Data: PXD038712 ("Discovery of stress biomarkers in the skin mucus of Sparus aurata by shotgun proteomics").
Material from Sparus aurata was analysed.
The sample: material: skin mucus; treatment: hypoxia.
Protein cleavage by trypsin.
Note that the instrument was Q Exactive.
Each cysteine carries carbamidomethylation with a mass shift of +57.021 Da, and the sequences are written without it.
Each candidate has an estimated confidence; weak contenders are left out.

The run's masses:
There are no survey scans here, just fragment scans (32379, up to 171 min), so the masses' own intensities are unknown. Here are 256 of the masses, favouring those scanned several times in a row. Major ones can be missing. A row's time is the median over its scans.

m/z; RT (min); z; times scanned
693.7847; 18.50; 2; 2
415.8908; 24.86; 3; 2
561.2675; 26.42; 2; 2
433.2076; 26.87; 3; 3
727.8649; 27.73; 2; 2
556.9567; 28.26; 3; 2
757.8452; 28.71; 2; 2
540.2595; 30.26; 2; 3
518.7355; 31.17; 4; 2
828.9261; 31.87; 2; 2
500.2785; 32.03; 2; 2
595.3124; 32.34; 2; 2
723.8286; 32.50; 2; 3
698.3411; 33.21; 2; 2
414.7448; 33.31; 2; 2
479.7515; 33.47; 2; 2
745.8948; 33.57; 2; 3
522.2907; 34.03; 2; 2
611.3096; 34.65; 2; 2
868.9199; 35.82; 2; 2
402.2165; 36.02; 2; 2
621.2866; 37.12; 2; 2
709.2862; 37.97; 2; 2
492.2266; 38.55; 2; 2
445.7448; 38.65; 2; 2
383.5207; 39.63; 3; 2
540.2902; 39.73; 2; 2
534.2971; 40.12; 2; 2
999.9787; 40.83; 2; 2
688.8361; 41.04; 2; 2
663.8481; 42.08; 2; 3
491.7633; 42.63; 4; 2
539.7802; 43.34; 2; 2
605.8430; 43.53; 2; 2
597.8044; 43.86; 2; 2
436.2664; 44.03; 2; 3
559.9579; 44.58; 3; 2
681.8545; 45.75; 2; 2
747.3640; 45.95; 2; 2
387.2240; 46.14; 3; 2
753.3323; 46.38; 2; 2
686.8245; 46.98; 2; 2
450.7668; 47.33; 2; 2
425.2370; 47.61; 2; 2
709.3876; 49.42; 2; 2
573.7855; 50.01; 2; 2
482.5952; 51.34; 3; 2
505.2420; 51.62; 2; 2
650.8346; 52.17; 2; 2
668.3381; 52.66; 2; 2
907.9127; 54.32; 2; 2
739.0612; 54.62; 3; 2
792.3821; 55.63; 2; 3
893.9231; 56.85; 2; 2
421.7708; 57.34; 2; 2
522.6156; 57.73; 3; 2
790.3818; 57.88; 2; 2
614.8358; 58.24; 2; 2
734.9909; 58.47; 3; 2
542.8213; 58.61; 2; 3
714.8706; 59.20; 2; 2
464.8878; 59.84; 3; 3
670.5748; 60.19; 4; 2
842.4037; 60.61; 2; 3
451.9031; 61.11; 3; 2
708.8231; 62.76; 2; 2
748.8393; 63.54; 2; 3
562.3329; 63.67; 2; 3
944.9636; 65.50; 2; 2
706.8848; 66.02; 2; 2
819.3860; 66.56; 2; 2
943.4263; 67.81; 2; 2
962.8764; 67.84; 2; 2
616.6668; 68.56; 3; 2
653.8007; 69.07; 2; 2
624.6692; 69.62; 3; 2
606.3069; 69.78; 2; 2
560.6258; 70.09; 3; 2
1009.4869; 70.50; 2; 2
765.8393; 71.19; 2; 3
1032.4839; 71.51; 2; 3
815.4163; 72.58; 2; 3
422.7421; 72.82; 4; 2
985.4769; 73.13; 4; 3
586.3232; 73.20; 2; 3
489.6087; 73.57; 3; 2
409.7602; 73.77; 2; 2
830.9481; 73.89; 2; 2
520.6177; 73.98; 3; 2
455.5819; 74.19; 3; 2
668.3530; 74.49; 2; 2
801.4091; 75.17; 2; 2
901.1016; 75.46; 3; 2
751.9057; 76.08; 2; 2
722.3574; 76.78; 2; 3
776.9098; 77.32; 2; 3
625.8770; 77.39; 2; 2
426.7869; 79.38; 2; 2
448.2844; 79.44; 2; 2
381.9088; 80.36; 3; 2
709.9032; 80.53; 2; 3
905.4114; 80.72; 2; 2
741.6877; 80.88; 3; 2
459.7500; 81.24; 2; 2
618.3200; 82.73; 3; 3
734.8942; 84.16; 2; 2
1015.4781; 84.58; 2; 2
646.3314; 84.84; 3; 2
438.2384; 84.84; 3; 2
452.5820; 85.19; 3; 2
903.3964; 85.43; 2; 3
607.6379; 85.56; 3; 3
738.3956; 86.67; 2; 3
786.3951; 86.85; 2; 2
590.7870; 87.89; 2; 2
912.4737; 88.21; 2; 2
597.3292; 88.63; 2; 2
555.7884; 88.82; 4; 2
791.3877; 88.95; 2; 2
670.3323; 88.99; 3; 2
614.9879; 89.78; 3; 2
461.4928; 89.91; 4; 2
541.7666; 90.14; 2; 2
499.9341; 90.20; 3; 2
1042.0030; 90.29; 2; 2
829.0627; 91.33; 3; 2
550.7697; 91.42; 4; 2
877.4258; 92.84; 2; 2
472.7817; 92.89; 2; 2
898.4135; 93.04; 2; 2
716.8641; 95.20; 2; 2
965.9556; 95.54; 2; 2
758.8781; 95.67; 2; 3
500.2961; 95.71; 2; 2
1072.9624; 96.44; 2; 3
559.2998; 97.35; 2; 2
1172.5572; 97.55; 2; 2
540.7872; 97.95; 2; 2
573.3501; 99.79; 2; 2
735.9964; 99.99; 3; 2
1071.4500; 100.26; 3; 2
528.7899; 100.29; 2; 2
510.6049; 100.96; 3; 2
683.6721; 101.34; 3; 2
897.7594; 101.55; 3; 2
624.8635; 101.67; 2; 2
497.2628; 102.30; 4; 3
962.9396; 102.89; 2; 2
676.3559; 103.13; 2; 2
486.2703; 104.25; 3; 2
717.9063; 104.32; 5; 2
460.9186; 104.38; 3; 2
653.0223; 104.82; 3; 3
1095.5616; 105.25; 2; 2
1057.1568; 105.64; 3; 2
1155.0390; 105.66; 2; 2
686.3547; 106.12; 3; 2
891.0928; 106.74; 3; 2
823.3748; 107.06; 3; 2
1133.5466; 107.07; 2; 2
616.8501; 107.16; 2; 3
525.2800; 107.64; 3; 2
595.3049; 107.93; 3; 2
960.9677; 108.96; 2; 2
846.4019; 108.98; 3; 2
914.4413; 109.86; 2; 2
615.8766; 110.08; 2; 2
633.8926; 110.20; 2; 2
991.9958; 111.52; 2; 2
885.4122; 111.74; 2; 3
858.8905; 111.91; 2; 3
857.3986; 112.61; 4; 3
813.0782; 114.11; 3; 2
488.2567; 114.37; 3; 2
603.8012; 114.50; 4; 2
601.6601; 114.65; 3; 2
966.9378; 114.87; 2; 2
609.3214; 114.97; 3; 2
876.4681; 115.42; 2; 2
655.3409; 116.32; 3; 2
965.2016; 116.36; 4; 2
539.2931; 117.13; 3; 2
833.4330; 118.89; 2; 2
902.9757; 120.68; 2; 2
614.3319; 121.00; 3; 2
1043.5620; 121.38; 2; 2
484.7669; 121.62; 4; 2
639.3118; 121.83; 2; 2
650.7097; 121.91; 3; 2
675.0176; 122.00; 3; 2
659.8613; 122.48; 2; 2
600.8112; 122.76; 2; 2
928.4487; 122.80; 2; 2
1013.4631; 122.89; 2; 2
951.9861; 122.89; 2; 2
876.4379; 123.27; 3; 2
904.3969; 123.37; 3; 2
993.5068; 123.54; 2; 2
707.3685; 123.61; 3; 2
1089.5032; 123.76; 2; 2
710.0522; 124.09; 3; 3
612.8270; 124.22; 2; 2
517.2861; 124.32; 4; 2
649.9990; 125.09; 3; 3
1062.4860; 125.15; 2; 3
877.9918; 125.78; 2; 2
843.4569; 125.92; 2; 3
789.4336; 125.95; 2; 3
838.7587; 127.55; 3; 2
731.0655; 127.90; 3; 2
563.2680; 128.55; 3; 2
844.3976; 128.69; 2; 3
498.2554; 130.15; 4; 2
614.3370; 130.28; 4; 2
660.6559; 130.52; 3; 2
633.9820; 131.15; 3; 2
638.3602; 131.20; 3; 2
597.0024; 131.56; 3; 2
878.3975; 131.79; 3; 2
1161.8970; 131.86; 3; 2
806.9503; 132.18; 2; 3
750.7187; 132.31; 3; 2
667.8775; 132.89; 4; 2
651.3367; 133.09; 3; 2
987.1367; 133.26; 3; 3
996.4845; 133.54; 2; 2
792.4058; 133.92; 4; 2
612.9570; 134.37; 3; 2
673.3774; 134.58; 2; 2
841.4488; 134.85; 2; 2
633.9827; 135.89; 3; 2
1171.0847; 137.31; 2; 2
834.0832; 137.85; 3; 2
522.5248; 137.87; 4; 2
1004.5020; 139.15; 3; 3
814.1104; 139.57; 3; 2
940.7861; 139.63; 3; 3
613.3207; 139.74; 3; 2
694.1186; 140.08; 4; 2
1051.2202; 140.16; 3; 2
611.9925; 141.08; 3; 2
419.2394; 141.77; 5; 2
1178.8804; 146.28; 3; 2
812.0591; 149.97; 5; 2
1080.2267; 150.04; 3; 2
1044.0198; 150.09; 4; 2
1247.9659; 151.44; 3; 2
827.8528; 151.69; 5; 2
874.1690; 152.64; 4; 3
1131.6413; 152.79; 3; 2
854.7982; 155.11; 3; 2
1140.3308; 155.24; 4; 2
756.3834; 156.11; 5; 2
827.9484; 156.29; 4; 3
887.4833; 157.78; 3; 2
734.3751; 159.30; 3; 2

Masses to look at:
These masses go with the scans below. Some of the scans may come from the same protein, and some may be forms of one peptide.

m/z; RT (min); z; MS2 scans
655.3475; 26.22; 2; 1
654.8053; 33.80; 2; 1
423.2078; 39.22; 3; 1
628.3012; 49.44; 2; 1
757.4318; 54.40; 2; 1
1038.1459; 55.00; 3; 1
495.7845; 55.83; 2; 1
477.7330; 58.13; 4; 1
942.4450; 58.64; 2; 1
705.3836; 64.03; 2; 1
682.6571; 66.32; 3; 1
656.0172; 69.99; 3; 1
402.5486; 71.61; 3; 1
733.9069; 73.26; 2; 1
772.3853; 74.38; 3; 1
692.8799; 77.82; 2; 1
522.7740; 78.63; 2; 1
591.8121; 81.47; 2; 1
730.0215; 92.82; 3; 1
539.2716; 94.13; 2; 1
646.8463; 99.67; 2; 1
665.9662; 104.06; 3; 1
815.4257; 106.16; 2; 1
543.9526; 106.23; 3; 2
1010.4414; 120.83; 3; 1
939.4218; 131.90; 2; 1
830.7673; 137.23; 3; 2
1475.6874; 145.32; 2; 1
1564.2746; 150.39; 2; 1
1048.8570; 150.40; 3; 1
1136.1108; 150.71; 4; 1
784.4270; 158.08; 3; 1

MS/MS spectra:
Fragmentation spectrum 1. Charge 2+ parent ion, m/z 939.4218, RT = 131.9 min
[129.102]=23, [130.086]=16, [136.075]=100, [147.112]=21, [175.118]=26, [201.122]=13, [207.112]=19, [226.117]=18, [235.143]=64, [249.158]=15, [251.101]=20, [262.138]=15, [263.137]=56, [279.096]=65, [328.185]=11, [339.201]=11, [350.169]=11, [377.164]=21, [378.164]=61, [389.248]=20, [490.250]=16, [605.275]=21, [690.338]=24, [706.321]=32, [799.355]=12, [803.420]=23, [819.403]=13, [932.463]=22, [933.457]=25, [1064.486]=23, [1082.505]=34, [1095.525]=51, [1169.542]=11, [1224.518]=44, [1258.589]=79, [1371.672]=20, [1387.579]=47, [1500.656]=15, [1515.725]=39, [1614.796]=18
Putative IDs:
#1 YDVLYCMNITDIDDK - 99%
Source protein: Cysteine--tRNA ligase, cytoplasmic (CARS1, A0A671X7Q2)
Marked peaks: 147.112 = y(1); 262.138 = y(2); 377.164 = y(3); 490.250 = y(4); 605.275 = y(5); 706.321 = y(6); 819.403 = y(7); 1064.486 = y(9); 1224.518 = y(10); 1387.579 = y(11); 1500.656 = y(12); 279.096 = b(2); 378.164 = b(3); 129.102 = y(1)-18; 130.086 = y(1)-17; 251.101 = a(2); 350.169 = a(3); 328.185 = internal DVL; 136.075 = imm. Y

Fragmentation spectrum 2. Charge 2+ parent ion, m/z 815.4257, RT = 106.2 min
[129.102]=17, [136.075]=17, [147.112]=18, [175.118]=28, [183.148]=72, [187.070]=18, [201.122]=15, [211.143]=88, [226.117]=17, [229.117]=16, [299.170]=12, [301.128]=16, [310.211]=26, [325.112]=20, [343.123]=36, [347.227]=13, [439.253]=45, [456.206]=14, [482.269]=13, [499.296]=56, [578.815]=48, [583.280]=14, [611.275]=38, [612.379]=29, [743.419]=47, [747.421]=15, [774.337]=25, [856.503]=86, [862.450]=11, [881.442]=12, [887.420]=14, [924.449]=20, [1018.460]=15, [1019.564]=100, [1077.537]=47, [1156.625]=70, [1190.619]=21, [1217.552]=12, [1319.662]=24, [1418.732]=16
Putative IDs:
#1 DASSIHYLMLPQVR - 99%
Source protein: Isoleucine--tRNA ligase, cytoplasmic (IARS1, A0A671U5C9)
Marked peaks: 175.118 = y(1); 499.296 = y(4); 612.379 = y(5); 743.419 = y(6); 856.503 = y(7); 1019.564 = y(8); 1156.625 = y(9); 578.815 = y(9)^2; 187.070 = b(2); 611.275 = b(6); 774.337 = b(7); 887.420 = b(8); 1018.460 = b(9); 482.269 = y(4)-17; 343.123 = b(4)-18; 456.206 = b(5)-18; 583.280 = a(6); 183.148 = internal LP-28; 201.122 = internal SI; 211.143 = internal LP; 226.117 = internal PQ; 301.128 = internal HY; 136.075 = imm. Y

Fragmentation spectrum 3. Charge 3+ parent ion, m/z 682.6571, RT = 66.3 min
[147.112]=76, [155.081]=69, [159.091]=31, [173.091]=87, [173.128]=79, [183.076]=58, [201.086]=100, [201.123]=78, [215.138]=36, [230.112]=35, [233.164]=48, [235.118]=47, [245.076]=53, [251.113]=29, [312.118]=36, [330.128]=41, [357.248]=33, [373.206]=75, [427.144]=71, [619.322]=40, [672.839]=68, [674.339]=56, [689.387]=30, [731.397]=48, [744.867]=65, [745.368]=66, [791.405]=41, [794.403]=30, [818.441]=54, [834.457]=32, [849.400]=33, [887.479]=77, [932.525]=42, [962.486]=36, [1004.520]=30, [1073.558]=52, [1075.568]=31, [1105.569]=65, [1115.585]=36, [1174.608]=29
Putative IDs:
#1 EAEDIANETWGVTKEPEK - 99%
Source protein: Calreticulin (calr3b, A0A671YW03)
Marked peaks: 147.112 = y(1); 373.206 = y(3); 731.397 = y(6); 887.479 = y(8); 1073.558 = y(9); 1174.608 = y(10); 744.867 = y(13)^2; 201.086 = b(2); 330.128 = b(3); 183.076 = b(2)-18; 312.118 = b(3)-18; 427.144 = b(4)-18; 173.091 = a(2); 173.128 = internal VT-28; 201.123 = internal VT; 245.076 = internal ED; 159.091 = imm. W; 745.368 = y(13)^2 M+1

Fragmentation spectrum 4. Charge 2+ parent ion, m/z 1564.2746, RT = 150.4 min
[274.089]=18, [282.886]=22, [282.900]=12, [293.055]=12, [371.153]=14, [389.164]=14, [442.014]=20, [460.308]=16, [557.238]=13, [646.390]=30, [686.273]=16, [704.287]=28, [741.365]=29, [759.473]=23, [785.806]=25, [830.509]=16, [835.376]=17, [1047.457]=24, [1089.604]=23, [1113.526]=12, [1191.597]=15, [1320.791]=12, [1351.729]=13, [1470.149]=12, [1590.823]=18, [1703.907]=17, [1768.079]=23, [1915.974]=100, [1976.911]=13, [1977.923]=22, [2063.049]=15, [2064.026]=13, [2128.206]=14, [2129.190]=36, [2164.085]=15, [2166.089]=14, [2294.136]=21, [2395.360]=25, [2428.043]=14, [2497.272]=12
Putative IDs:
#1 TTSEATMLETFPDINTTANGMAALWLLSK - 90%
Source protein: Lipoxygenase domain-containing protein (LOC115591220, A0A671X1L3)
Marked peaks: 460.308 = y(4); 646.390 = y(5); 759.473 = y(6); 830.509 = y(7); 1089.604 = y(10); 1590.823 = y(15); 1703.907 = y(16); 1915.974 = y(18); 2063.049 = y(19); 2164.085 = y(20); 835.376 = b(8); 704.287 = b(7)-18; 1047.457 = b(10)-18; 389.164 = internal TSEA

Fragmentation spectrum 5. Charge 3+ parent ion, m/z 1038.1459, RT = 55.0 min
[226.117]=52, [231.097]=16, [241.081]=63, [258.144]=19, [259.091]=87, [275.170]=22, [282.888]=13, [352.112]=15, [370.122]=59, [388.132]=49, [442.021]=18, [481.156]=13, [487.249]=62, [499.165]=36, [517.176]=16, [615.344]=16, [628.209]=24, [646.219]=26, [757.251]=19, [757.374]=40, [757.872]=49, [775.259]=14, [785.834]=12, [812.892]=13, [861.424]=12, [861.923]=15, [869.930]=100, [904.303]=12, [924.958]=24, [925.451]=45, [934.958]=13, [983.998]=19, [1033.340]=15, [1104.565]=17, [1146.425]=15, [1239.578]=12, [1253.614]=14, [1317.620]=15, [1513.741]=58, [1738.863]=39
Putative IDs:
#1 EEEEEEEEIVQPQPVNETQTEKPDQK selected as M+1 - 90%
Marked peaks: 275.170 = y(2); 487.249 = y(4); 615.344 = y(5); 1317.620 = y(11); 1513.741 = y(13); 757.374 = y(13)^2; 1738.863 = y(15); 869.930 = y(15)^2; 1104.565 = y(19)^2; 259.091 = b(2); 388.132 = b(3); 517.176 = b(4); 646.219 = b(5); 775.259 = b(6); 904.303 = b(7); 1033.340 = b(8); 1146.425 = b(9); 258.144 = y(2)-17; 812.892 = y(14)-17^2; 861.424 = y(15)-17^2; 924.958 = y(16)-18^2; 925.451 = y(16)-17^2; 241.081 = b(2)-18; 370.122 = b(3)-18; 499.165 = b(4)-18; 628.209 = b(5)-18; 757.251 = b(6)-18; 231.097 = a(2); 226.117 = internal QP; 757.872 = y(13)^2 M+1; 861.923 = y(15)-17^2 M+1

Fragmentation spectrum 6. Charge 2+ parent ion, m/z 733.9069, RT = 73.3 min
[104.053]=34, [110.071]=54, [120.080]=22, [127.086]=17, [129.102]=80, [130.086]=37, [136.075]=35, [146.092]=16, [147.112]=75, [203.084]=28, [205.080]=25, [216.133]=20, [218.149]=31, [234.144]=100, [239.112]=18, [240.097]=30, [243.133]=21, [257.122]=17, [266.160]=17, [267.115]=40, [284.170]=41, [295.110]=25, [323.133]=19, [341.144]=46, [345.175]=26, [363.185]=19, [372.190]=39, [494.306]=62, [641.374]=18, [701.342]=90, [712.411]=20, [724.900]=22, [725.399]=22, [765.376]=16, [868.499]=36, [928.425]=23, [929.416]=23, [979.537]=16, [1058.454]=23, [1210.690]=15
Putative IDs:
#1 QQTLQGVAFPLHK - 99%
Source protein: Twinfilin-1 (TWF1, A0A671YCK4)
Marked peaks: 147.112 = y(1); 284.170 = y(2); 494.306 = y(4); 641.374 = y(5); 712.411 = y(6); 868.499 = y(8); 1210.690 = y(11); 257.122 = b(2); 129.102 = y(1)-18; 130.086 = y(1)-17; 266.160 = y(2)-18; 979.537 = y(9)-17; 239.112 = b(2)-18; 240.097 = b(2)-17; 341.144 = b(3)-17; 724.900 = prec-18^2; 725.399 = prec-17^2; 110.071 = imm. H; 120.080 = imm. F

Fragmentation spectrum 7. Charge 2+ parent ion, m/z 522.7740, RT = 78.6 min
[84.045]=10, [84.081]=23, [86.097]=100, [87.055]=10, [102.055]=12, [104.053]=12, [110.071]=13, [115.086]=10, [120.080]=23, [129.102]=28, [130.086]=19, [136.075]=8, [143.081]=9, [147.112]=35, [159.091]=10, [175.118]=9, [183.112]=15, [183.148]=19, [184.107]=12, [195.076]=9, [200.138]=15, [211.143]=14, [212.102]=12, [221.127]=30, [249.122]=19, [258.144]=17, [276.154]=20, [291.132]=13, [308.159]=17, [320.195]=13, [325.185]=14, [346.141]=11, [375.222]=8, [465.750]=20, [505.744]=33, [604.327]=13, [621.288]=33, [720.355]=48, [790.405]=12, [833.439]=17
Putative IDs:
#1 NPLVDMVEK - 99%
Source protein: Twinfilin-1 (TWF1, A0A671YCK4)
Marked peaks: 147.112 = y(1); 276.154 = y(2); 375.222 = y(3); 621.288 = y(5); 720.355 = y(6); 833.439 = y(7); 465.750 = y(8)^2; 212.102 = b(2); 325.185 = b(3); 129.102 = y(1)-18; 130.086 = y(1)-17; 258.144 = y(2)-18; 195.076 = b(2)-17; 308.159 = b(3)-17; 87.055 = a(1); 184.107 = a(2); 183.148 = internal PL-28; 211.143 = internal PL; 346.141 = internal VDM; 84.045 = imm. E-18; 84.081 = imm. K-17; 86.097 = imm. L/I; 102.055 = imm. E; 104.053 = imm. M

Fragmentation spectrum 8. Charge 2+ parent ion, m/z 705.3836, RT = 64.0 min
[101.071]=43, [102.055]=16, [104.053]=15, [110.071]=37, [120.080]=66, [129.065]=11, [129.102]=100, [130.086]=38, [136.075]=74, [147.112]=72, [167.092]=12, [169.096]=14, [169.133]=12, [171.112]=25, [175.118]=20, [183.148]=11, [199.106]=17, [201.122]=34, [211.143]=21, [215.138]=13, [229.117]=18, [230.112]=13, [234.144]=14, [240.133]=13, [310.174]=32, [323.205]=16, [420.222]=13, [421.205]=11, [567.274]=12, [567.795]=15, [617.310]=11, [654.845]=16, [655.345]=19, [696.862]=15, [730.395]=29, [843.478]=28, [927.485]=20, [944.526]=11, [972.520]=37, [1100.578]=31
Putative IDs:
#1 ARQNFLLEQYK - 99%
Source protein: Cysteine--tRNA ligase, cytoplasmic (CARS1, A0A671X7Q2)
Marked peaks: 147.112 = y(1); 310.174 = y(2); 567.274 = y(4); 617.310 = b(5); 730.395 = b(6); 843.478 = b(7); 972.520 = b(8); 1100.578 = b(9); 129.102 = y(1)-18; 130.086 = y(1)-17; 420.222 = y(3)-18; 421.205 = y(3)-17; 944.526 = a(8); 696.862 = prec-17^2; 101.071 = imm. Q; 102.055 = imm. E; 120.080 = imm. F; 136.075 = imm. Y

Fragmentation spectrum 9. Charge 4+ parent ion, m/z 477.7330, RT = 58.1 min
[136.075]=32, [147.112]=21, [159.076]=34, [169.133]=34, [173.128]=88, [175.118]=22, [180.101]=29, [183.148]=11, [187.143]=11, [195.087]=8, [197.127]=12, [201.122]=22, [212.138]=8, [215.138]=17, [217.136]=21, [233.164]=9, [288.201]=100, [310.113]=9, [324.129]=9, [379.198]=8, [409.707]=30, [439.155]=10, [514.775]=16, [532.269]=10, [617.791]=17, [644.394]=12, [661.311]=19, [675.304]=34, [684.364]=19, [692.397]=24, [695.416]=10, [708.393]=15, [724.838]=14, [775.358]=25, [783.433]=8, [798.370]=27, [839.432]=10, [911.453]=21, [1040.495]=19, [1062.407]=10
Putative IDs:
#1 TGSITVDGHELHEEDLR - 99%
Source protein: Isoleucine--tRNA ligase, cytoplasmic (IARS1, A0A671U5C9)
Marked peaks: 175.118 = y(1); 288.201 = y(2); 532.269 = y(4); 661.311 = y(5); 798.370 = y(6); 911.453 = y(7); 1040.495 = y(8); 617.791 = y(10)^2; 675.304 = y(11)^2; 724.838 = y(12)^2; 775.358 = y(13)^2; 159.076 = b(2); 310.113 = internal DGH; 324.129 = internal GHE; 439.155 = internal DGHE

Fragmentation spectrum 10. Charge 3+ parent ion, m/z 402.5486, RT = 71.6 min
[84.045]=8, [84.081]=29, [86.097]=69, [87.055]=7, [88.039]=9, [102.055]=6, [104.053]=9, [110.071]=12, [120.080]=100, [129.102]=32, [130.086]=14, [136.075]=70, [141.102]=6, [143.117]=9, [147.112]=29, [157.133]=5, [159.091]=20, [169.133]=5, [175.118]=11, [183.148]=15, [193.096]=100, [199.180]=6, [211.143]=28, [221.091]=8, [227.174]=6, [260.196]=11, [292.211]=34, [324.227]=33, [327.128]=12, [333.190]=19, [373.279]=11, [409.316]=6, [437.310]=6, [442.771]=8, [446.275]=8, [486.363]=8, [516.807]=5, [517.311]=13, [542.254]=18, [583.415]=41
Putative IDs:
#1 KSPNDFALWK - 99%
Source protein: Cysteine--tRNA ligase, cytoplasmic (CARS1, A0A671X7Q2)
Marked peaks: 147.112 = y(1); 333.190 = y(2); 446.275 = y(3); 517.311 = y(4); 542.254 = b(5); 129.102 = y(1)-18; 130.086 = y(1)-17; 327.128 = internal PND; 84.081 = imm. K-17; 86.097 = imm. L/I; 87.055 = imm. N; 88.039 = imm. D; 120.080 = imm. F; 159.091 = imm. W

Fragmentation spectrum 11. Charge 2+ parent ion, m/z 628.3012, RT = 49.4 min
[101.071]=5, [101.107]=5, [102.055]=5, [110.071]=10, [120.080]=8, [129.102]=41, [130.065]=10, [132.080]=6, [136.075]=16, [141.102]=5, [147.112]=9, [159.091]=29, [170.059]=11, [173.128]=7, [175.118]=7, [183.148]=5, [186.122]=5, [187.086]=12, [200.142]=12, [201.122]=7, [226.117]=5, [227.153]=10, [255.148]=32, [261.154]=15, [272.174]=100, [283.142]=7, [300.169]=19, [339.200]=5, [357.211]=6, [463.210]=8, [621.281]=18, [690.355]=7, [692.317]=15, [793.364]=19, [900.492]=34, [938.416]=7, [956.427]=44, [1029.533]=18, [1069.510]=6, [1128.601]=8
Putative IDs:
#1 WIYTAGTSDNK - 99%
Source protein: Uncharacterized LOC115581582 (LOC115581582, A0A671THP2)
Marked peaks: 147.112 = y(1); 261.154 = y(2); 463.210 = y(4); 621.281 = y(6); 692.317 = y(7); 793.364 = y(8); 956.427 = y(9); 1069.510 = y(10); 300.169 = b(2); 129.102 = y(1)-18; 938.416 = y(9)-18; 272.174 = a(2); 101.107 = imm. K; 136.075 = imm. Y; 159.091 = imm. W
Looks chimeric with: KVEPISMTVPR, 2+, precursor 628.86. Ions: 175.118 = y(1); 357.211 = b(3); 690.355 = y(6); 900.492 = y(8); 1029.533 = y(9); 1128.601 = y(10)

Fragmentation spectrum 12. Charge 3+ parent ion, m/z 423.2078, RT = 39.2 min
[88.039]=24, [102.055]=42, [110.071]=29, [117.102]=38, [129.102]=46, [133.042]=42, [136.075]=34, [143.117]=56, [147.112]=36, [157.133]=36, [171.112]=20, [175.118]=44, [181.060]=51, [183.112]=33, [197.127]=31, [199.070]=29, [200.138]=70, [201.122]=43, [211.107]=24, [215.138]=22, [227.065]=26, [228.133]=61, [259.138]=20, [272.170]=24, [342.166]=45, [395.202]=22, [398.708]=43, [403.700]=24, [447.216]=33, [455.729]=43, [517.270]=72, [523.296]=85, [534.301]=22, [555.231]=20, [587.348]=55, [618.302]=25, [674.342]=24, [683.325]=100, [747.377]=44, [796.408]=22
Putative IDs:
#1 EDLNLCGYRK - 99%
Source protein: Twinfilin-1 (TWF1, A0A671YCK4)
Marked peaks: 147.112 = y(1); 523.296 = y(4); 683.325 = y(5); 342.166 = y(5)^2; 796.408 = y(6); 398.708 = y(6)^2; 455.729 = y(7)^2; 129.102 = y(1)-18; 447.216 = y(7)-17^2; 227.065 = b(2)-18; 102.055 = a(1); 88.039 = imm. D; 133.042 = imm. C(cam); 136.075 = imm. Y

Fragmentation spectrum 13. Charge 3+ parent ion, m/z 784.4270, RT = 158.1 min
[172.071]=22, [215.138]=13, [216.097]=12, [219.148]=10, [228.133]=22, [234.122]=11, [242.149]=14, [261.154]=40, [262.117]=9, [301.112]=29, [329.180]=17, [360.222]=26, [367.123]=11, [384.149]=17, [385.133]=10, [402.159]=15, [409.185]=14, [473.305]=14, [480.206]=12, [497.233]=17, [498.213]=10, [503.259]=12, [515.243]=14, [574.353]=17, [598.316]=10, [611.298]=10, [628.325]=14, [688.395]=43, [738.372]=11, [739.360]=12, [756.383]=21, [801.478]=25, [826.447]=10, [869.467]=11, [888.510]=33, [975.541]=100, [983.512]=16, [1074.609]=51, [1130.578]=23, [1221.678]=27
Putative IDs:
#1 NGETLLGAINFFVSSINTLVNK - 99%
Source protein: ADP-ribosylation factor interacting protein 2b (ARFIP2, A0A671WJQ3)
Marked peaks: 261.154 = y(2); 360.222 = y(3); 473.305 = y(4); 574.353 = y(5); 688.395 = y(6); 801.478 = y(7); 888.510 = y(8); 975.541 = y(9); 1074.609 = y(10); 1221.678 = y(11); 172.071 = b(2); 301.112 = b(3); 402.159 = b(4); 515.243 = b(5); 628.325 = b(6); 756.383 = b(8); 869.467 = b(9); 983.512 = b(10); 1130.578 = b(11); 384.149 = b(4)-18; 385.133 = b(4)-17; 497.233 = b(5)-18; 498.213 = b(5)-17; 611.298 = b(6)-17; 738.372 = b(8)-18; 739.360 = b(8)-17; 215.138 = internal TL; 216.097 = internal NT; 228.133 = internal IN; 234.122 = internal NF-28; 242.149 = internal LGA; 262.117 = internal NF; 329.180 = internal INT; 409.185 = internal NFF

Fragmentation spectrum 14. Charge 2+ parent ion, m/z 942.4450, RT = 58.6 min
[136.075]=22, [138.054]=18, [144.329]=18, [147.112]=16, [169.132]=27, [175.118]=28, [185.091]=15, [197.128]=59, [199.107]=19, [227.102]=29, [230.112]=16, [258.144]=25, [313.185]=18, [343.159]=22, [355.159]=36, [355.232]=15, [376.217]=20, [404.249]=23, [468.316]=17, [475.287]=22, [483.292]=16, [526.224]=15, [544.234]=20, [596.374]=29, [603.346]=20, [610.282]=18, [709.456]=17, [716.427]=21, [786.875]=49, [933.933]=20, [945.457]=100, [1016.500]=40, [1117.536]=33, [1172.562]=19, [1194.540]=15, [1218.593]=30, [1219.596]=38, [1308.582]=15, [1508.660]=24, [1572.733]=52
Putative IDs:
#1 SPELRDEFGYNAETQK - 90%
Source protein: ADP-ribosylation factor interacting protein 2b (ARFIP2, A0A671WJQ3)
Marked peaks: 147.112 = y(1); 376.217 = y(3); 185.091 = b(2); 1194.540 = b(10); 1308.582 = b(11); 1508.660 = b(13); 258.144 = y(2)-17; 933.933 = prec-17^2; 136.075 = imm. Y

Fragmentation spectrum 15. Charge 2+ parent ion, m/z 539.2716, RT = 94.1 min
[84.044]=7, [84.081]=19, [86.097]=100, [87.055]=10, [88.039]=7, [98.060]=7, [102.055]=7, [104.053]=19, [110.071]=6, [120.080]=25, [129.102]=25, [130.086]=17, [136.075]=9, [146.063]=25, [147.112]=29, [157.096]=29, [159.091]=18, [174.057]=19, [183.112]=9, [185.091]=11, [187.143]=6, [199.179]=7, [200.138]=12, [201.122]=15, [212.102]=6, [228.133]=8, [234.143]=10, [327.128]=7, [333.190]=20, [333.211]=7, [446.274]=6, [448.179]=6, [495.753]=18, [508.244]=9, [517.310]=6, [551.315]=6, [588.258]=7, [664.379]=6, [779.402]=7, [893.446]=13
Against scan 10, the neutral mass is about 128.10 Da lighter. Shared peaks include scan 10's y(1), y(2), y(3) and y(4).
Putative IDs:
#1 SPNDFALWK - 99%
Source protein: Cysteine--tRNA ligase, cytoplasmic (CARS1, A0A671X7Q2)
Marked peaks: 147.112 = y(1); 333.190 = y(2); 446.274 = y(3); 517.310 = y(4); 664.379 = y(5); 779.402 = y(6); 893.446 = y(7); 495.753 = y(8)^2; 185.091 = b(2); 129.102 = y(1)-18; 130.086 = y(1)-17; 157.096 = a(2); 212.102 = internal PN; 327.128 = internal PND; 448.179 = internal NDFA; 84.081 = imm. K-17; 86.097 = imm. L/I; 87.055 = imm. N; 88.039 = imm. D; 120.080 = imm. F; 159.091 = imm. W

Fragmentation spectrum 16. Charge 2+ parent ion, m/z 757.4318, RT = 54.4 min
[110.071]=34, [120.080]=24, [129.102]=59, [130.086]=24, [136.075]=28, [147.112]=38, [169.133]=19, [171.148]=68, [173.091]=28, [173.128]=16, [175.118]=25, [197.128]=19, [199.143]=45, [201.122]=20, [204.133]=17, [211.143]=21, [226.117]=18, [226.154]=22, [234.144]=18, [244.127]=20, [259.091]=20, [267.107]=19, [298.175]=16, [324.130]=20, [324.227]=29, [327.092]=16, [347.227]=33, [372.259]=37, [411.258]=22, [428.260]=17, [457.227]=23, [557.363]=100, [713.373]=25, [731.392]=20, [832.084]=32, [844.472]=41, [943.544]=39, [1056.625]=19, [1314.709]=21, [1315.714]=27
Putative IDs:
#1 VVEEIVIEETPKK selected as M+1 - 99%
Source protein: Thymopoietin b (TMPO, A0A671VAU6)
Marked peaks: 147.112 = y(1); 372.259 = y(3); 731.392 = y(6); 844.472 = y(7); 943.544 = y(8); 1056.625 = y(9); 1314.709 = y(11); 199.143 = b(2); 457.227 = b(4); 129.102 = y(1)-18; 130.086 = y(1)-17; 713.373 = y(6)-18; 171.148 = a(2); 1315.714 = y(11) M+1

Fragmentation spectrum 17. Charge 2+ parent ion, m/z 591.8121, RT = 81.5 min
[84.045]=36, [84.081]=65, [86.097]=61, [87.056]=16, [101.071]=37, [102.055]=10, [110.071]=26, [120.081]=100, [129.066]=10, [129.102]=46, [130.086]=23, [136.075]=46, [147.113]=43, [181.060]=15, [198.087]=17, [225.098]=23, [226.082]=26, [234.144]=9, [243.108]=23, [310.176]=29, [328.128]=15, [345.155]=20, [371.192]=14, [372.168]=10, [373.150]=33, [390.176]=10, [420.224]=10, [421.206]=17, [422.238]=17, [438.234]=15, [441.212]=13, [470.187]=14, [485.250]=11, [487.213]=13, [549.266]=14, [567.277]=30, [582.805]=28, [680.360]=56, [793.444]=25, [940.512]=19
Relative to scan 8, this peptide measures about 227.14 Da lighter. Recurring here: scan 8's y(1), y(2) and y(4). Shifted by that mass: that scan's b(5) to 390.176 (b(3) here).
Putative IDs:
#1 QNFLLEQYK - 99%
Source protein: Cysteine--tRNA ligase, cytoplasmic (CARS1, A0A671X7Q2)
Marked peaks: 147.113 = y(1); 310.176 = y(2); 438.234 = y(3); 567.277 = y(4); 680.360 = y(5); 793.444 = y(6); 940.512 = y(7); 243.108 = b(2); 390.176 = b(3); 129.102 = y(1)-18; 130.086 = y(1)-17; 420.224 = y(3)-18; 421.206 = y(3)-17; 549.266 = y(4)-18; 225.098 = b(2)-18; 226.082 = b(2)-17; 372.168 = b(3)-18; 373.150 = b(3)-17; 485.250 = b(4)-18; 101.071 = a(1); 582.805 = prec-18^2; 371.192 = internal LEQ; 84.045 = imm. E-18; 84.081 = imm. K-17; 86.097 = imm. L/I; 87.056 = imm. N; 102.055 = imm. E; 120.081 = imm. F; 136.075 = imm. Y

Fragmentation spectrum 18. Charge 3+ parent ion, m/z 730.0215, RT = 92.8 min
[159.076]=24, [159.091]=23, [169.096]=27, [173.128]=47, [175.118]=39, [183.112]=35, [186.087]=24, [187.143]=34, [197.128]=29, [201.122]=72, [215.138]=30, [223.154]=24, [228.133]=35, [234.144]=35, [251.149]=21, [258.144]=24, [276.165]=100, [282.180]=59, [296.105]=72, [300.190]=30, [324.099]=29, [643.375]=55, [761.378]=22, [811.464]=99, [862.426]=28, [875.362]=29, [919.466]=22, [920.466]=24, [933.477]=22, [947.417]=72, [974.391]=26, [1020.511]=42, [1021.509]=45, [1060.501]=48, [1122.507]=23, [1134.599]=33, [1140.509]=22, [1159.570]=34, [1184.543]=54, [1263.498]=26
Putative IDs:
#1 SPPADTFSSDEELPAPVVSNK selected as M+1 - 60%
Source protein: Thymopoietin b (TMPO, A0A671VAU6), if the peptide is right
Marked peaks: 643.375 = y(6); 811.464 = y(8); 1263.498 = b(12)

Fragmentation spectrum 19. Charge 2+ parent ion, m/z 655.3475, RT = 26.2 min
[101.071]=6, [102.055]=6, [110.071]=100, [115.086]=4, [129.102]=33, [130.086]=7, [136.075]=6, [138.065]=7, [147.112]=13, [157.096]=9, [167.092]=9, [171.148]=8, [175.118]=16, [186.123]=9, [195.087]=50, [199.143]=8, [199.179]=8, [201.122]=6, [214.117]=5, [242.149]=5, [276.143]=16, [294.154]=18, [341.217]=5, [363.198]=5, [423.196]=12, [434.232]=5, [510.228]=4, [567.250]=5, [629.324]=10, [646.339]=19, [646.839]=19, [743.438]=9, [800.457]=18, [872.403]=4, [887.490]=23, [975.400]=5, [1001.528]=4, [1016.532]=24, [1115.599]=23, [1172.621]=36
Putative IDs:
#1 HGVESGPIVASTR - 99%
Source protein: Thymopoietin b (TMPO, A0A671VAU6)
Marked peaks: 175.118 = y(1); 363.198 = y(3); 434.232 = y(4); 743.438 = y(7); 800.457 = y(8); 887.490 = y(9); 1016.532 = y(10); 1115.599 = y(11); 1172.621 = y(12); 195.087 = b(2); 294.154 = b(3); 423.196 = b(4); 510.228 = b(5); 567.250 = b(6); 276.143 = b(3)-18; 167.092 = a(2); 646.339 = prec-18^2; 129.102 = internal GV-28; 157.096 = internal GV; 102.055 = imm. E; 110.071 = imm. H; 646.839 = prec-18^2 M+1

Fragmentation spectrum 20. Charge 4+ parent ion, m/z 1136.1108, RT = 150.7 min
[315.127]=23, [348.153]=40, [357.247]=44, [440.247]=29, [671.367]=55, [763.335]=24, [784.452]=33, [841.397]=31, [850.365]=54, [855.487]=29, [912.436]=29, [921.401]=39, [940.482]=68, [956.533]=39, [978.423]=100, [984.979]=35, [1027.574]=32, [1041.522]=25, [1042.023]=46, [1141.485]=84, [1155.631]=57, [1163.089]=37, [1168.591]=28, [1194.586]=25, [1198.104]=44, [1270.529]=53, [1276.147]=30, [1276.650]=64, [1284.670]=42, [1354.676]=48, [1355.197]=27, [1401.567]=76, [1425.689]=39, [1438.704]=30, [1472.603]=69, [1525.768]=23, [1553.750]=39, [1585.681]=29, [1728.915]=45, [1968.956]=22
Putative IDs: no peptide assigned

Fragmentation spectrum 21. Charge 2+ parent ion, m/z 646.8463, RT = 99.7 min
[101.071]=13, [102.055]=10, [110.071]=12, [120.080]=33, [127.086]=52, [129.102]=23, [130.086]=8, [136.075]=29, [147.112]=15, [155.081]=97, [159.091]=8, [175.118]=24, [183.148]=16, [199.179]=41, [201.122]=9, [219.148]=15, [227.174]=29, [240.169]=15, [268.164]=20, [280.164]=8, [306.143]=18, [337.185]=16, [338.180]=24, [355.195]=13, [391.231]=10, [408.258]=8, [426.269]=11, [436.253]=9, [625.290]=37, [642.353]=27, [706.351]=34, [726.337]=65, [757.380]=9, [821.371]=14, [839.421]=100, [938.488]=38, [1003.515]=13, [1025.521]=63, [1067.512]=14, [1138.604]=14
Putative IDs:
#1 GPLSVLTGTEYR - 99%
Source protein: Lipoxygenase domain-containing protein (LOC115591220, A0A671X1L3)
Marked peaks: 175.118 = y(1); 338.180 = y(2); 625.290 = y(5); 726.337 = y(6); 839.421 = y(7); 938.488 = y(8); 1025.521 = y(9); 1138.604 = y(10); 155.081 = b(2); 268.164 = b(3); 355.195 = b(4); 337.185 = b(4)-18; 436.253 = b(5)-18; 127.086 = a(2); 240.169 = a(3); 201.122 = internal LS; 102.055 = imm. E; 136.075 = imm. Y

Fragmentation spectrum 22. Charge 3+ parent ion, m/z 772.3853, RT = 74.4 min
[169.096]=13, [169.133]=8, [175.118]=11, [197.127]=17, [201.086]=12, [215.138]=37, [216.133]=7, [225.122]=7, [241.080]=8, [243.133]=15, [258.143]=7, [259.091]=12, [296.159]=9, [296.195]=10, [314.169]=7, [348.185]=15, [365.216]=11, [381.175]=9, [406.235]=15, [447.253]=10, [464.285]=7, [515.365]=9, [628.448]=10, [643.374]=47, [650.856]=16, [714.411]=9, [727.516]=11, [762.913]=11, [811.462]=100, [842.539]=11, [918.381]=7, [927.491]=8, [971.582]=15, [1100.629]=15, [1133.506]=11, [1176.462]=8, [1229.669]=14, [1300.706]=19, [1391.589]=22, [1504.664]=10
Putative IDs:
#1 KSPPADTFSSDEELPAPVVSNK - 90%
Source protein: Thymopoietin b (TMPO, A0A671VAU6)
Marked peaks: 348.185 = y(3); 447.253 = y(4); 643.374 = y(6); 714.411 = y(7); 811.462 = y(8); 406.235 = y(8)^2; 216.133 = b(2); 1133.506 = b(11); 1391.589 = b(13); 1504.664 = b(14); 296.159 = b(3)-17; 169.096 = internal PA; 169.133 = internal PV-28; 197.127 = internal PV; 215.138 = internal EL-28; 225.122 = internal EL-18; 241.080 = internal EE-18; 243.133 = internal EL; 259.091 = internal EE; 296.195 = internal PVV; 365.216 = internal PAPV; 381.175 = internal PPAD; 464.285 = internal PAPVV

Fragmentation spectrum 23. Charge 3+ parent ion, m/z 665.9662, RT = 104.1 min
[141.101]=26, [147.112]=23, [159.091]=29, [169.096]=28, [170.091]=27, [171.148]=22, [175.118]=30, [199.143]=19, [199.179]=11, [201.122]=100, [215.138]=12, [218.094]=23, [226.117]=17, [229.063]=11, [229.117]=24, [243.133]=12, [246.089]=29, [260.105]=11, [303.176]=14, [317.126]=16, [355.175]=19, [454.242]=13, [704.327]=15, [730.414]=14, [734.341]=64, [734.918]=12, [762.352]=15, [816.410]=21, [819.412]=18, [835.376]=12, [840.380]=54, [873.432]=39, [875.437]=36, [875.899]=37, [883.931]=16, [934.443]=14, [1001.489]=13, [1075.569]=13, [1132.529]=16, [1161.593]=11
Putative IDs:
#1 NMAPDLRQDFNMMEQR - 90%
Source protein: Alpha-adducin (ADD1, A0A671VUE0)
Marked peaks: 175.118 = y(1); 303.176 = y(2); 734.341 = y(11)^2; 840.380 = y(13)^2; 875.899 = y(14)^2; 246.089 = b(2); 317.126 = b(3); 229.063 = b(2)-17; 218.094 = a(2)

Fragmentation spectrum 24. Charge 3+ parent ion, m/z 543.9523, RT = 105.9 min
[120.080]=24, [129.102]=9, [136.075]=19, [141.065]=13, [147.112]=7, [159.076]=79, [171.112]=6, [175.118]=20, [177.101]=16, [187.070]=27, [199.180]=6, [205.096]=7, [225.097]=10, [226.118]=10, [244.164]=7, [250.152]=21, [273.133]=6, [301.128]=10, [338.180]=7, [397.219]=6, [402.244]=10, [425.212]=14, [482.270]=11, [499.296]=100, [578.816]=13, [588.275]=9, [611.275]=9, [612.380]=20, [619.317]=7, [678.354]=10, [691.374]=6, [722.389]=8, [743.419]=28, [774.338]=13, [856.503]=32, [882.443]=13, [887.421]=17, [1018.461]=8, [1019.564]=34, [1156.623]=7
Same neutral mass as scan 2, in a different charge state and at about the same time. The peaks in common include scan 2's y(1), y(4), y(5), y(6), y(7), y(8), y(9) and y(9)^2.
Putative IDs:
#1 DASSIHYLMLPQVR - 99%
Source protein: Isoleucine--tRNA ligase, cytoplasmic (IARS1, A0A671U5C9)
Marked peaks: 175.118 = y(1); 402.244 = y(3); 499.296 = y(4); 250.152 = y(4)^2; 612.380 = y(5); 743.419 = y(6); 856.503 = y(7); 1019.564 = y(8); 1156.623 = y(9); 578.816 = y(9)^2; 722.389 = y(12)^2; 187.070 = b(2); 611.275 = b(6); 774.338 = b(7); 887.421 = b(8); 1018.461 = b(9); 482.270 = y(4)-17; 159.076 = a(2); 226.118 = internal PQ; 273.133 = internal HY-28; 301.128 = internal HY; 338.180 = internal SIH; 425.212 = internal SSIH; 136.075 = imm. Y

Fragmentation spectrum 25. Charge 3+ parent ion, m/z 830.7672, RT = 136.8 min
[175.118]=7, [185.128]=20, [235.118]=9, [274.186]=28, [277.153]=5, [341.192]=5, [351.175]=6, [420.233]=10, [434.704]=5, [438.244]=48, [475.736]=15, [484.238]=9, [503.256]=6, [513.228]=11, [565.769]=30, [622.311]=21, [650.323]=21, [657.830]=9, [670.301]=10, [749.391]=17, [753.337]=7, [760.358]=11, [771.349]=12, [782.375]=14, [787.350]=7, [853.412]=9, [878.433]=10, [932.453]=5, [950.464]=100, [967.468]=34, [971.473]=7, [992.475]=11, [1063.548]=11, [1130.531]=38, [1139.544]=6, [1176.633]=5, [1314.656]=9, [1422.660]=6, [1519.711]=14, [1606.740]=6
Putative IDs:
#1 SPDEGAITPVYLALLPAGATDPHGK - 70%
#2 PSDEGAITPVYLALLPAGATDPHGK - 20%
Source protein: carbonyl reductase (NADPH) (K7P680), if the peptide is right
Marked peaks, taking the likeliest candidate: 341.192 = y(3); 438.244 = y(4); 782.375 = y(8); 853.412 = y(9); 950.464 = y(10); 475.736 = y(10)^2; 1063.548 = y(11); 1176.633 = y(12); 670.301 = b(7); 771.349 = b(8); 967.468 = b(10); 1130.531 = b(11); 1314.656 = b(13); 420.233 = y(4)-18; 932.453 = y(10)-18; 753.337 = b(8)-18; 185.128 = internal AI; 235.118 = internal PH; 277.153 = internal YL; 513.228 = internal PAGATD

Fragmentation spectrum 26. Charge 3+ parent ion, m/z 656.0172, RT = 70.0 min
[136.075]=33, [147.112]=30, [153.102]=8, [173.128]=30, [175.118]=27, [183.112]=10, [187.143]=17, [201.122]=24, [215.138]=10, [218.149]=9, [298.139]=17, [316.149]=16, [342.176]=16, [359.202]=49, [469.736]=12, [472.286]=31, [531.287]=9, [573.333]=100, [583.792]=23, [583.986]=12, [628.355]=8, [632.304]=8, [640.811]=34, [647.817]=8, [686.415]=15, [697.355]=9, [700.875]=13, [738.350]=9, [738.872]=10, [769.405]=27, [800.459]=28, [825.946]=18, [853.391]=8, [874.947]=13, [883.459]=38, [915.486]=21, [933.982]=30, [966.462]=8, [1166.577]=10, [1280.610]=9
Putative IDs:
#1 VTDLHRESIDNLTIPSR - 99%
Source protein: Isoleucine--tRNA ligase, cytoplasmic (IARS1, A0A671U5C9)
Marked peaks: 175.118 = y(1); 359.202 = y(3); 472.286 = y(4); 573.333 = y(5); 686.415 = y(6); 800.459 = y(7); 915.486 = y(8); 700.875 = y(12)^2; 769.405 = y(13)^2; 825.946 = y(14)^2; 883.459 = y(15)^2; 933.982 = y(16)^2; 201.122 = b(2); 316.149 = b(3); 469.736 = b(8)^2; 1166.577 = b(10); 583.792 = b(10)^2; 1280.610 = b(11); 640.811 = b(11)^2; 697.355 = b(12)^2; 342.176 = y(3)-17; 874.947 = y(15)-17^2; 183.112 = b(2)-18; 298.139 = b(3)-18; 632.304 = b(11)-17^2; 738.872 = b(13)-18^2; 173.128 = a(2); 187.143 = internal LT-28; 215.138 = internal LT

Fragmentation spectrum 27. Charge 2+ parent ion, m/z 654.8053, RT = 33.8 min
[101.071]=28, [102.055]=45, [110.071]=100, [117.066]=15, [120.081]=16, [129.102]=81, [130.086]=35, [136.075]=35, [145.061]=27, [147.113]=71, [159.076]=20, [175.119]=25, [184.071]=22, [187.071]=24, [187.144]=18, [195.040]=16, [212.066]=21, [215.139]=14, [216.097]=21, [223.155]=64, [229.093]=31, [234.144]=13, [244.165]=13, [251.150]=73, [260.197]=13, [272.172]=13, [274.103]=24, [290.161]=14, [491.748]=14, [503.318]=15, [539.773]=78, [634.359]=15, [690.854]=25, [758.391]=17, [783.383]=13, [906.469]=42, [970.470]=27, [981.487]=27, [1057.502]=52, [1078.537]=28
Putative IDs:
#1 SGEEGSQMTAAIK - 90%
Source protein: Vacuolar protein sorting 13 homolog A (VPS13A, A0A671VHT8)
Marked peaks: 147.113 = y(1); 260.197 = y(2); 503.318 = y(5); 634.359 = y(6); 906.469 = y(9); 145.061 = b(2); 274.103 = b(3); 129.102 = y(1)-18; 130.086 = y(1)-17; 117.066 = a(2); 101.071 = imm. Q; 102.055 = imm. E

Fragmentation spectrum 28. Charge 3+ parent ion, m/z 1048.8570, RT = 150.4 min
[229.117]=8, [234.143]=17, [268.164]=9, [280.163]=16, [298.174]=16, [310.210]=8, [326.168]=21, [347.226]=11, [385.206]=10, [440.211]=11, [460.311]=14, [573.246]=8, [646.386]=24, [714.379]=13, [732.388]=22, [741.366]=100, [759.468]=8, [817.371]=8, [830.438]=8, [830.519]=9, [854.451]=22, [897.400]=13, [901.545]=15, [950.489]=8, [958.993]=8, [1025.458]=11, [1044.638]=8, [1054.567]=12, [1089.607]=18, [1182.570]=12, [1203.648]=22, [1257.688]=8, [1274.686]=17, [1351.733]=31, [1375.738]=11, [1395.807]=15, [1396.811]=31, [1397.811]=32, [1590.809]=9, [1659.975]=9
Putative IDs:
#1 TTSEATM[Oxidation]LETFPDINTTANGMAALWLLSK selected as M+1 - 65%
#2 TTSEATMLETFP[Oxidation]DINTTANGMAALWLLSK selected as M+1 - 15%
#3 TTSEATM[Oxidation]LETFPDIN[Deamidated]TTANGMAALWLLSK - 10%
Source protein: Lipoxygenase domain-containing protein (LOC115591220, A0A671X1L3)
Marked peaks, taking the likeliest candidate: 234.143 = y(2); 347.226 = y(3); 460.311 = y(4); 646.386 = y(5); 759.468 = y(6); 901.545 = y(8); 1089.607 = y(10); 1203.648 = y(11); 1274.686 = y(12); 1375.738 = y(13); 1590.809 = y(15); 573.246 = b(6)-18; 326.168 = internal PDI; 440.211 = internal PDIN

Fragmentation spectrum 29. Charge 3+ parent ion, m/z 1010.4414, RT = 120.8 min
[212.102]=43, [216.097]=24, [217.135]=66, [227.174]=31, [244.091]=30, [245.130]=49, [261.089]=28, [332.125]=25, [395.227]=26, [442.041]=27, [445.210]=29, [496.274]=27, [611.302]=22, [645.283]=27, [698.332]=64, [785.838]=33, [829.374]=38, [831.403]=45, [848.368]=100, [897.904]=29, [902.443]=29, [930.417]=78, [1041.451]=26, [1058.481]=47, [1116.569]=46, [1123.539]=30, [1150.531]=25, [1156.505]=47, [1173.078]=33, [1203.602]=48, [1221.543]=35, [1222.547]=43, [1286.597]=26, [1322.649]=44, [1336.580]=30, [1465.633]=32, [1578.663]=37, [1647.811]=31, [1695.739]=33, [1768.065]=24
Putative IDs: unknown

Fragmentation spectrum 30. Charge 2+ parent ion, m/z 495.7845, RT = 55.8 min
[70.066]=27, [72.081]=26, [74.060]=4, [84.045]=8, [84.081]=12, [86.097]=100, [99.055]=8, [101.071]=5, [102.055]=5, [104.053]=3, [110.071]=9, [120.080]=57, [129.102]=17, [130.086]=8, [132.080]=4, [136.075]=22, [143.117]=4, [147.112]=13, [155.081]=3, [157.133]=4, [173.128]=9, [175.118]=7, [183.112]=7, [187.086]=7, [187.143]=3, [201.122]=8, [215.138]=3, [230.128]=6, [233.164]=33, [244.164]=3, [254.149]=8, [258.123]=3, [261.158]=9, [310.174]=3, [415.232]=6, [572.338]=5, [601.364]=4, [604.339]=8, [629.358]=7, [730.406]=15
Putative IDs:
#1 FLTGPTNLK - 99%
Source protein: CCZ1 homolog, vacuolar protein trafficking and biogenesis associated (CCZ1B, A0A671W4H1)
Marked peaks: 147.112 = y(1); 572.338 = y(5); 629.358 = y(6); 730.406 = y(7); 261.158 = b(2); 129.102 = y(1)-18; 130.086 = y(1)-17; 233.164 = a(2); 155.081 = internal GP; 187.143 = internal LT-28; 215.138 = internal LT; 70.066 = imm. P; 74.060 = imm. T; 84.081 = imm. K-17; 86.097 = imm. L/I; 120.080 = imm. F

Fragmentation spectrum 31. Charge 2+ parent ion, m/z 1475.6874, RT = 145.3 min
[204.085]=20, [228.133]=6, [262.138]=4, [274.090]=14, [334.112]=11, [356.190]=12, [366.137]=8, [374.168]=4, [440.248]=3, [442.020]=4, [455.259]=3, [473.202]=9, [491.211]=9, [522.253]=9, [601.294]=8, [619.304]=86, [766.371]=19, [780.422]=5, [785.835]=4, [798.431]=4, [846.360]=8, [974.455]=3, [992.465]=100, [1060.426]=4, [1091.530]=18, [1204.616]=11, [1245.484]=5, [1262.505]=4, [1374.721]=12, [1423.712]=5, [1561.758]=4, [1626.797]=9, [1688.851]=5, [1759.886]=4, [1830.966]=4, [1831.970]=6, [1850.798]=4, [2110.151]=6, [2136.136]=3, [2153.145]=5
Putative IDs:
#1 NIQVDESNCMAWQGIIVPEFPPYDK - 99%
Source protein: E2 ubiquitin-conjugating enzyme (ube2l3a, A0A671TQB6)
Marked peaks: 262.138 = y(2); 522.253 = y(4); 619.304 = y(5); 766.371 = y(6); 992.465 = y(8); 1091.530 = y(9); 1204.616 = y(10); 1374.721 = y(12); 1688.851 = y(14); 1759.886 = y(15); 228.133 = b(2); 356.190 = b(3); 455.259 = b(4); 1060.426 = b(9); 1262.505 = b(11); 601.294 = y(5)-18; 974.455 = y(8)-18; 1245.484 = b(11)-17; 374.168 = internal PEF; 473.202 = internal PPYD

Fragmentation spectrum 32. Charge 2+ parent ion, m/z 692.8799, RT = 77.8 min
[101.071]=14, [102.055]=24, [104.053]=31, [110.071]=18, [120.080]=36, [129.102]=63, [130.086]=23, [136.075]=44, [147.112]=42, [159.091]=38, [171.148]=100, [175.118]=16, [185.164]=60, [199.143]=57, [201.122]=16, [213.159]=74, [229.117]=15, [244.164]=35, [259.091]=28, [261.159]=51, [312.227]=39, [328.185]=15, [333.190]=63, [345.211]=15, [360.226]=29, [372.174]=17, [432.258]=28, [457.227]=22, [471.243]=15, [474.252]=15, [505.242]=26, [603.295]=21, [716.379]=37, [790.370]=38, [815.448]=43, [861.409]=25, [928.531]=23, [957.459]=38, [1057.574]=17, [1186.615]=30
Putative IDs:
#1 VVEEIVIEETPK - 99%
Source protein: Thymopoietin b (TMPO, A0A671VAU6)
Marked peaks: 147.112 = y(1); 244.164 = y(2); 345.211 = y(3); 474.252 = y(4); 603.295 = y(5); 716.379 = y(6); 815.448 = y(7); 928.531 = y(8); 1057.574 = y(9); 1186.615 = y(10); 199.143 = b(2); 328.185 = b(3); 457.227 = b(4); 129.102 = y(1)-18; 130.086 = y(1)-17; 171.148 = a(2); 372.174 = internal EEI; 471.243 = internal VEEI; 102.055 = imm. E

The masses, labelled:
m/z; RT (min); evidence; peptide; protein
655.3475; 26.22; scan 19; HGVESGPIVASTR; TMPO
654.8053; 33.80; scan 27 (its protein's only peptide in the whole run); SGEEGSQMTAAIK; VPS13A (rests on one peptide)
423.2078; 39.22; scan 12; EDLNLCGYRK; TWF1
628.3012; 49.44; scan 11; WIYTAGTSDNK; Uncharacterized LOC115581582 (A0A671THP2)
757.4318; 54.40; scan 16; VVEEIVIEETPKK selected as M+1; TMPO
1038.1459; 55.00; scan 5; EEEEEEEEIVQPQPVNETQTEKPDQK selected as M+1; -
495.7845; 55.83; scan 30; FLTGPTNLK; CCZ1B
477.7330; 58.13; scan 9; TGSITVDGHELHEEDLR; IARS1
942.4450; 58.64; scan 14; SPELRDEFGYNAETQK; ARFIP2
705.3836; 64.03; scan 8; ARQNFLLEQYK; CARS1
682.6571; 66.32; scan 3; EAEDIANETWGVTKEPEK; calr3b
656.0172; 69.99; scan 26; VTDLHRESIDNLTIPSR; IARS1
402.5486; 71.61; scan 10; KSPNDFALWK; CARS1
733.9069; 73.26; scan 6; QQTLQGVAFPLHK; TWF1
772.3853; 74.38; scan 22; KSPPADTFSSDEELPAPVVSNK; TMPO
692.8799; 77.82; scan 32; VVEEIVIEETPK; TMPO
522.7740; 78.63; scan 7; NPLVDMVEK; TWF1
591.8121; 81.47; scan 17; QNFLLEQYK; CARS1
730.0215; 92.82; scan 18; SPPADTFSSDEELPAPVVSNK selected as M+1 (uncertain); TMPO, if the peptide is right
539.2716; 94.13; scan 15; SPNDFALWK; CARS1
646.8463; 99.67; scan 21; GPLSVLTGTEYR; Lipoxygenase domain-containing protein (A0A671X1L3)
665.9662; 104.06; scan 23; NMAPDLRQDFNMMEQR; ADD1
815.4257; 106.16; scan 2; DASSIHYLMLPQVR; IARS1
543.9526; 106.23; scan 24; DASSIHYLMLPQVR; IARS1
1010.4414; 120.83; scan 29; unlabelled; -
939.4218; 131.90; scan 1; YDVLYCMNITDIDDK; CARS1
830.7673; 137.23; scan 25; SPDEGAITPVYLALLPAGATDPHGK (uncertain); carbonyl reductase (NADPH) (K7P680), if the peptide is right
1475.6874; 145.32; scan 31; NIQVDESNCMAWQGIIVPEFPPYDK; ube2l3a
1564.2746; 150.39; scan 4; TTSEATMLETFPDINTTANGMAALWLLSK; Lipoxygenase domain-containing protein (A0A671X1L3)
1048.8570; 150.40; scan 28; TTSEATM[Oxidation]LETFPDINTTANGMAALWLLSK selected as M+1 (modification uncertain); Lipoxygenase domain-containing protein (A0A671X1L3)
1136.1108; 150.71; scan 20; unlabelled; -
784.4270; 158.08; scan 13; NGETLLGAINFFVSSINTLVNK; ARFIP2

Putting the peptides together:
- Scans 1, 8, 10, 15 and 17: 5 peptides of Cysteine--tRNA ligase, cytoplasmic (CARS1, A0A671X7Q2). These scans cover residues 174-188, 193-203 and 402-411 of its 832 residues.
- Scans 2, 9, 24 and 26: 3 peptides of Isoleucine--tRNA ligase, cytoplasmic (IARS1, A0A671U5C9). These scans cover residues 521-537, 823-836 and 956-972 of its 1294 residues.
- Scans 4, 21 and 28: 2 peptides of Lipoxygenase domain-containing protein (LOC115591220, A0A671X1L3). These scans cover residues 40-51 and 517-545 of its 609 residues.
- Scans 6, 7 and 12: 3 peptides of Twinfilin-1 (TWF1, A0A671YCK4). These scans cover residues 128-137, 173-185 and 278-286 of its 350 residues.
- Scans 13 and 14: 2 peptides of ADP-ribosylation factor interacting protein 2b (ARFIP2, A0A671WJQ3). These scans cover residues 216-231 and 236-257 of its 382 residues.
- Scans 16, 19, 22 and 32: 4 peptides of Thymopoietin b (TMPO, A0A671VAU6). These scans cover residues 52-73, 109-121 and 207-219 of its 370 residues. Scan 18 may belong here too.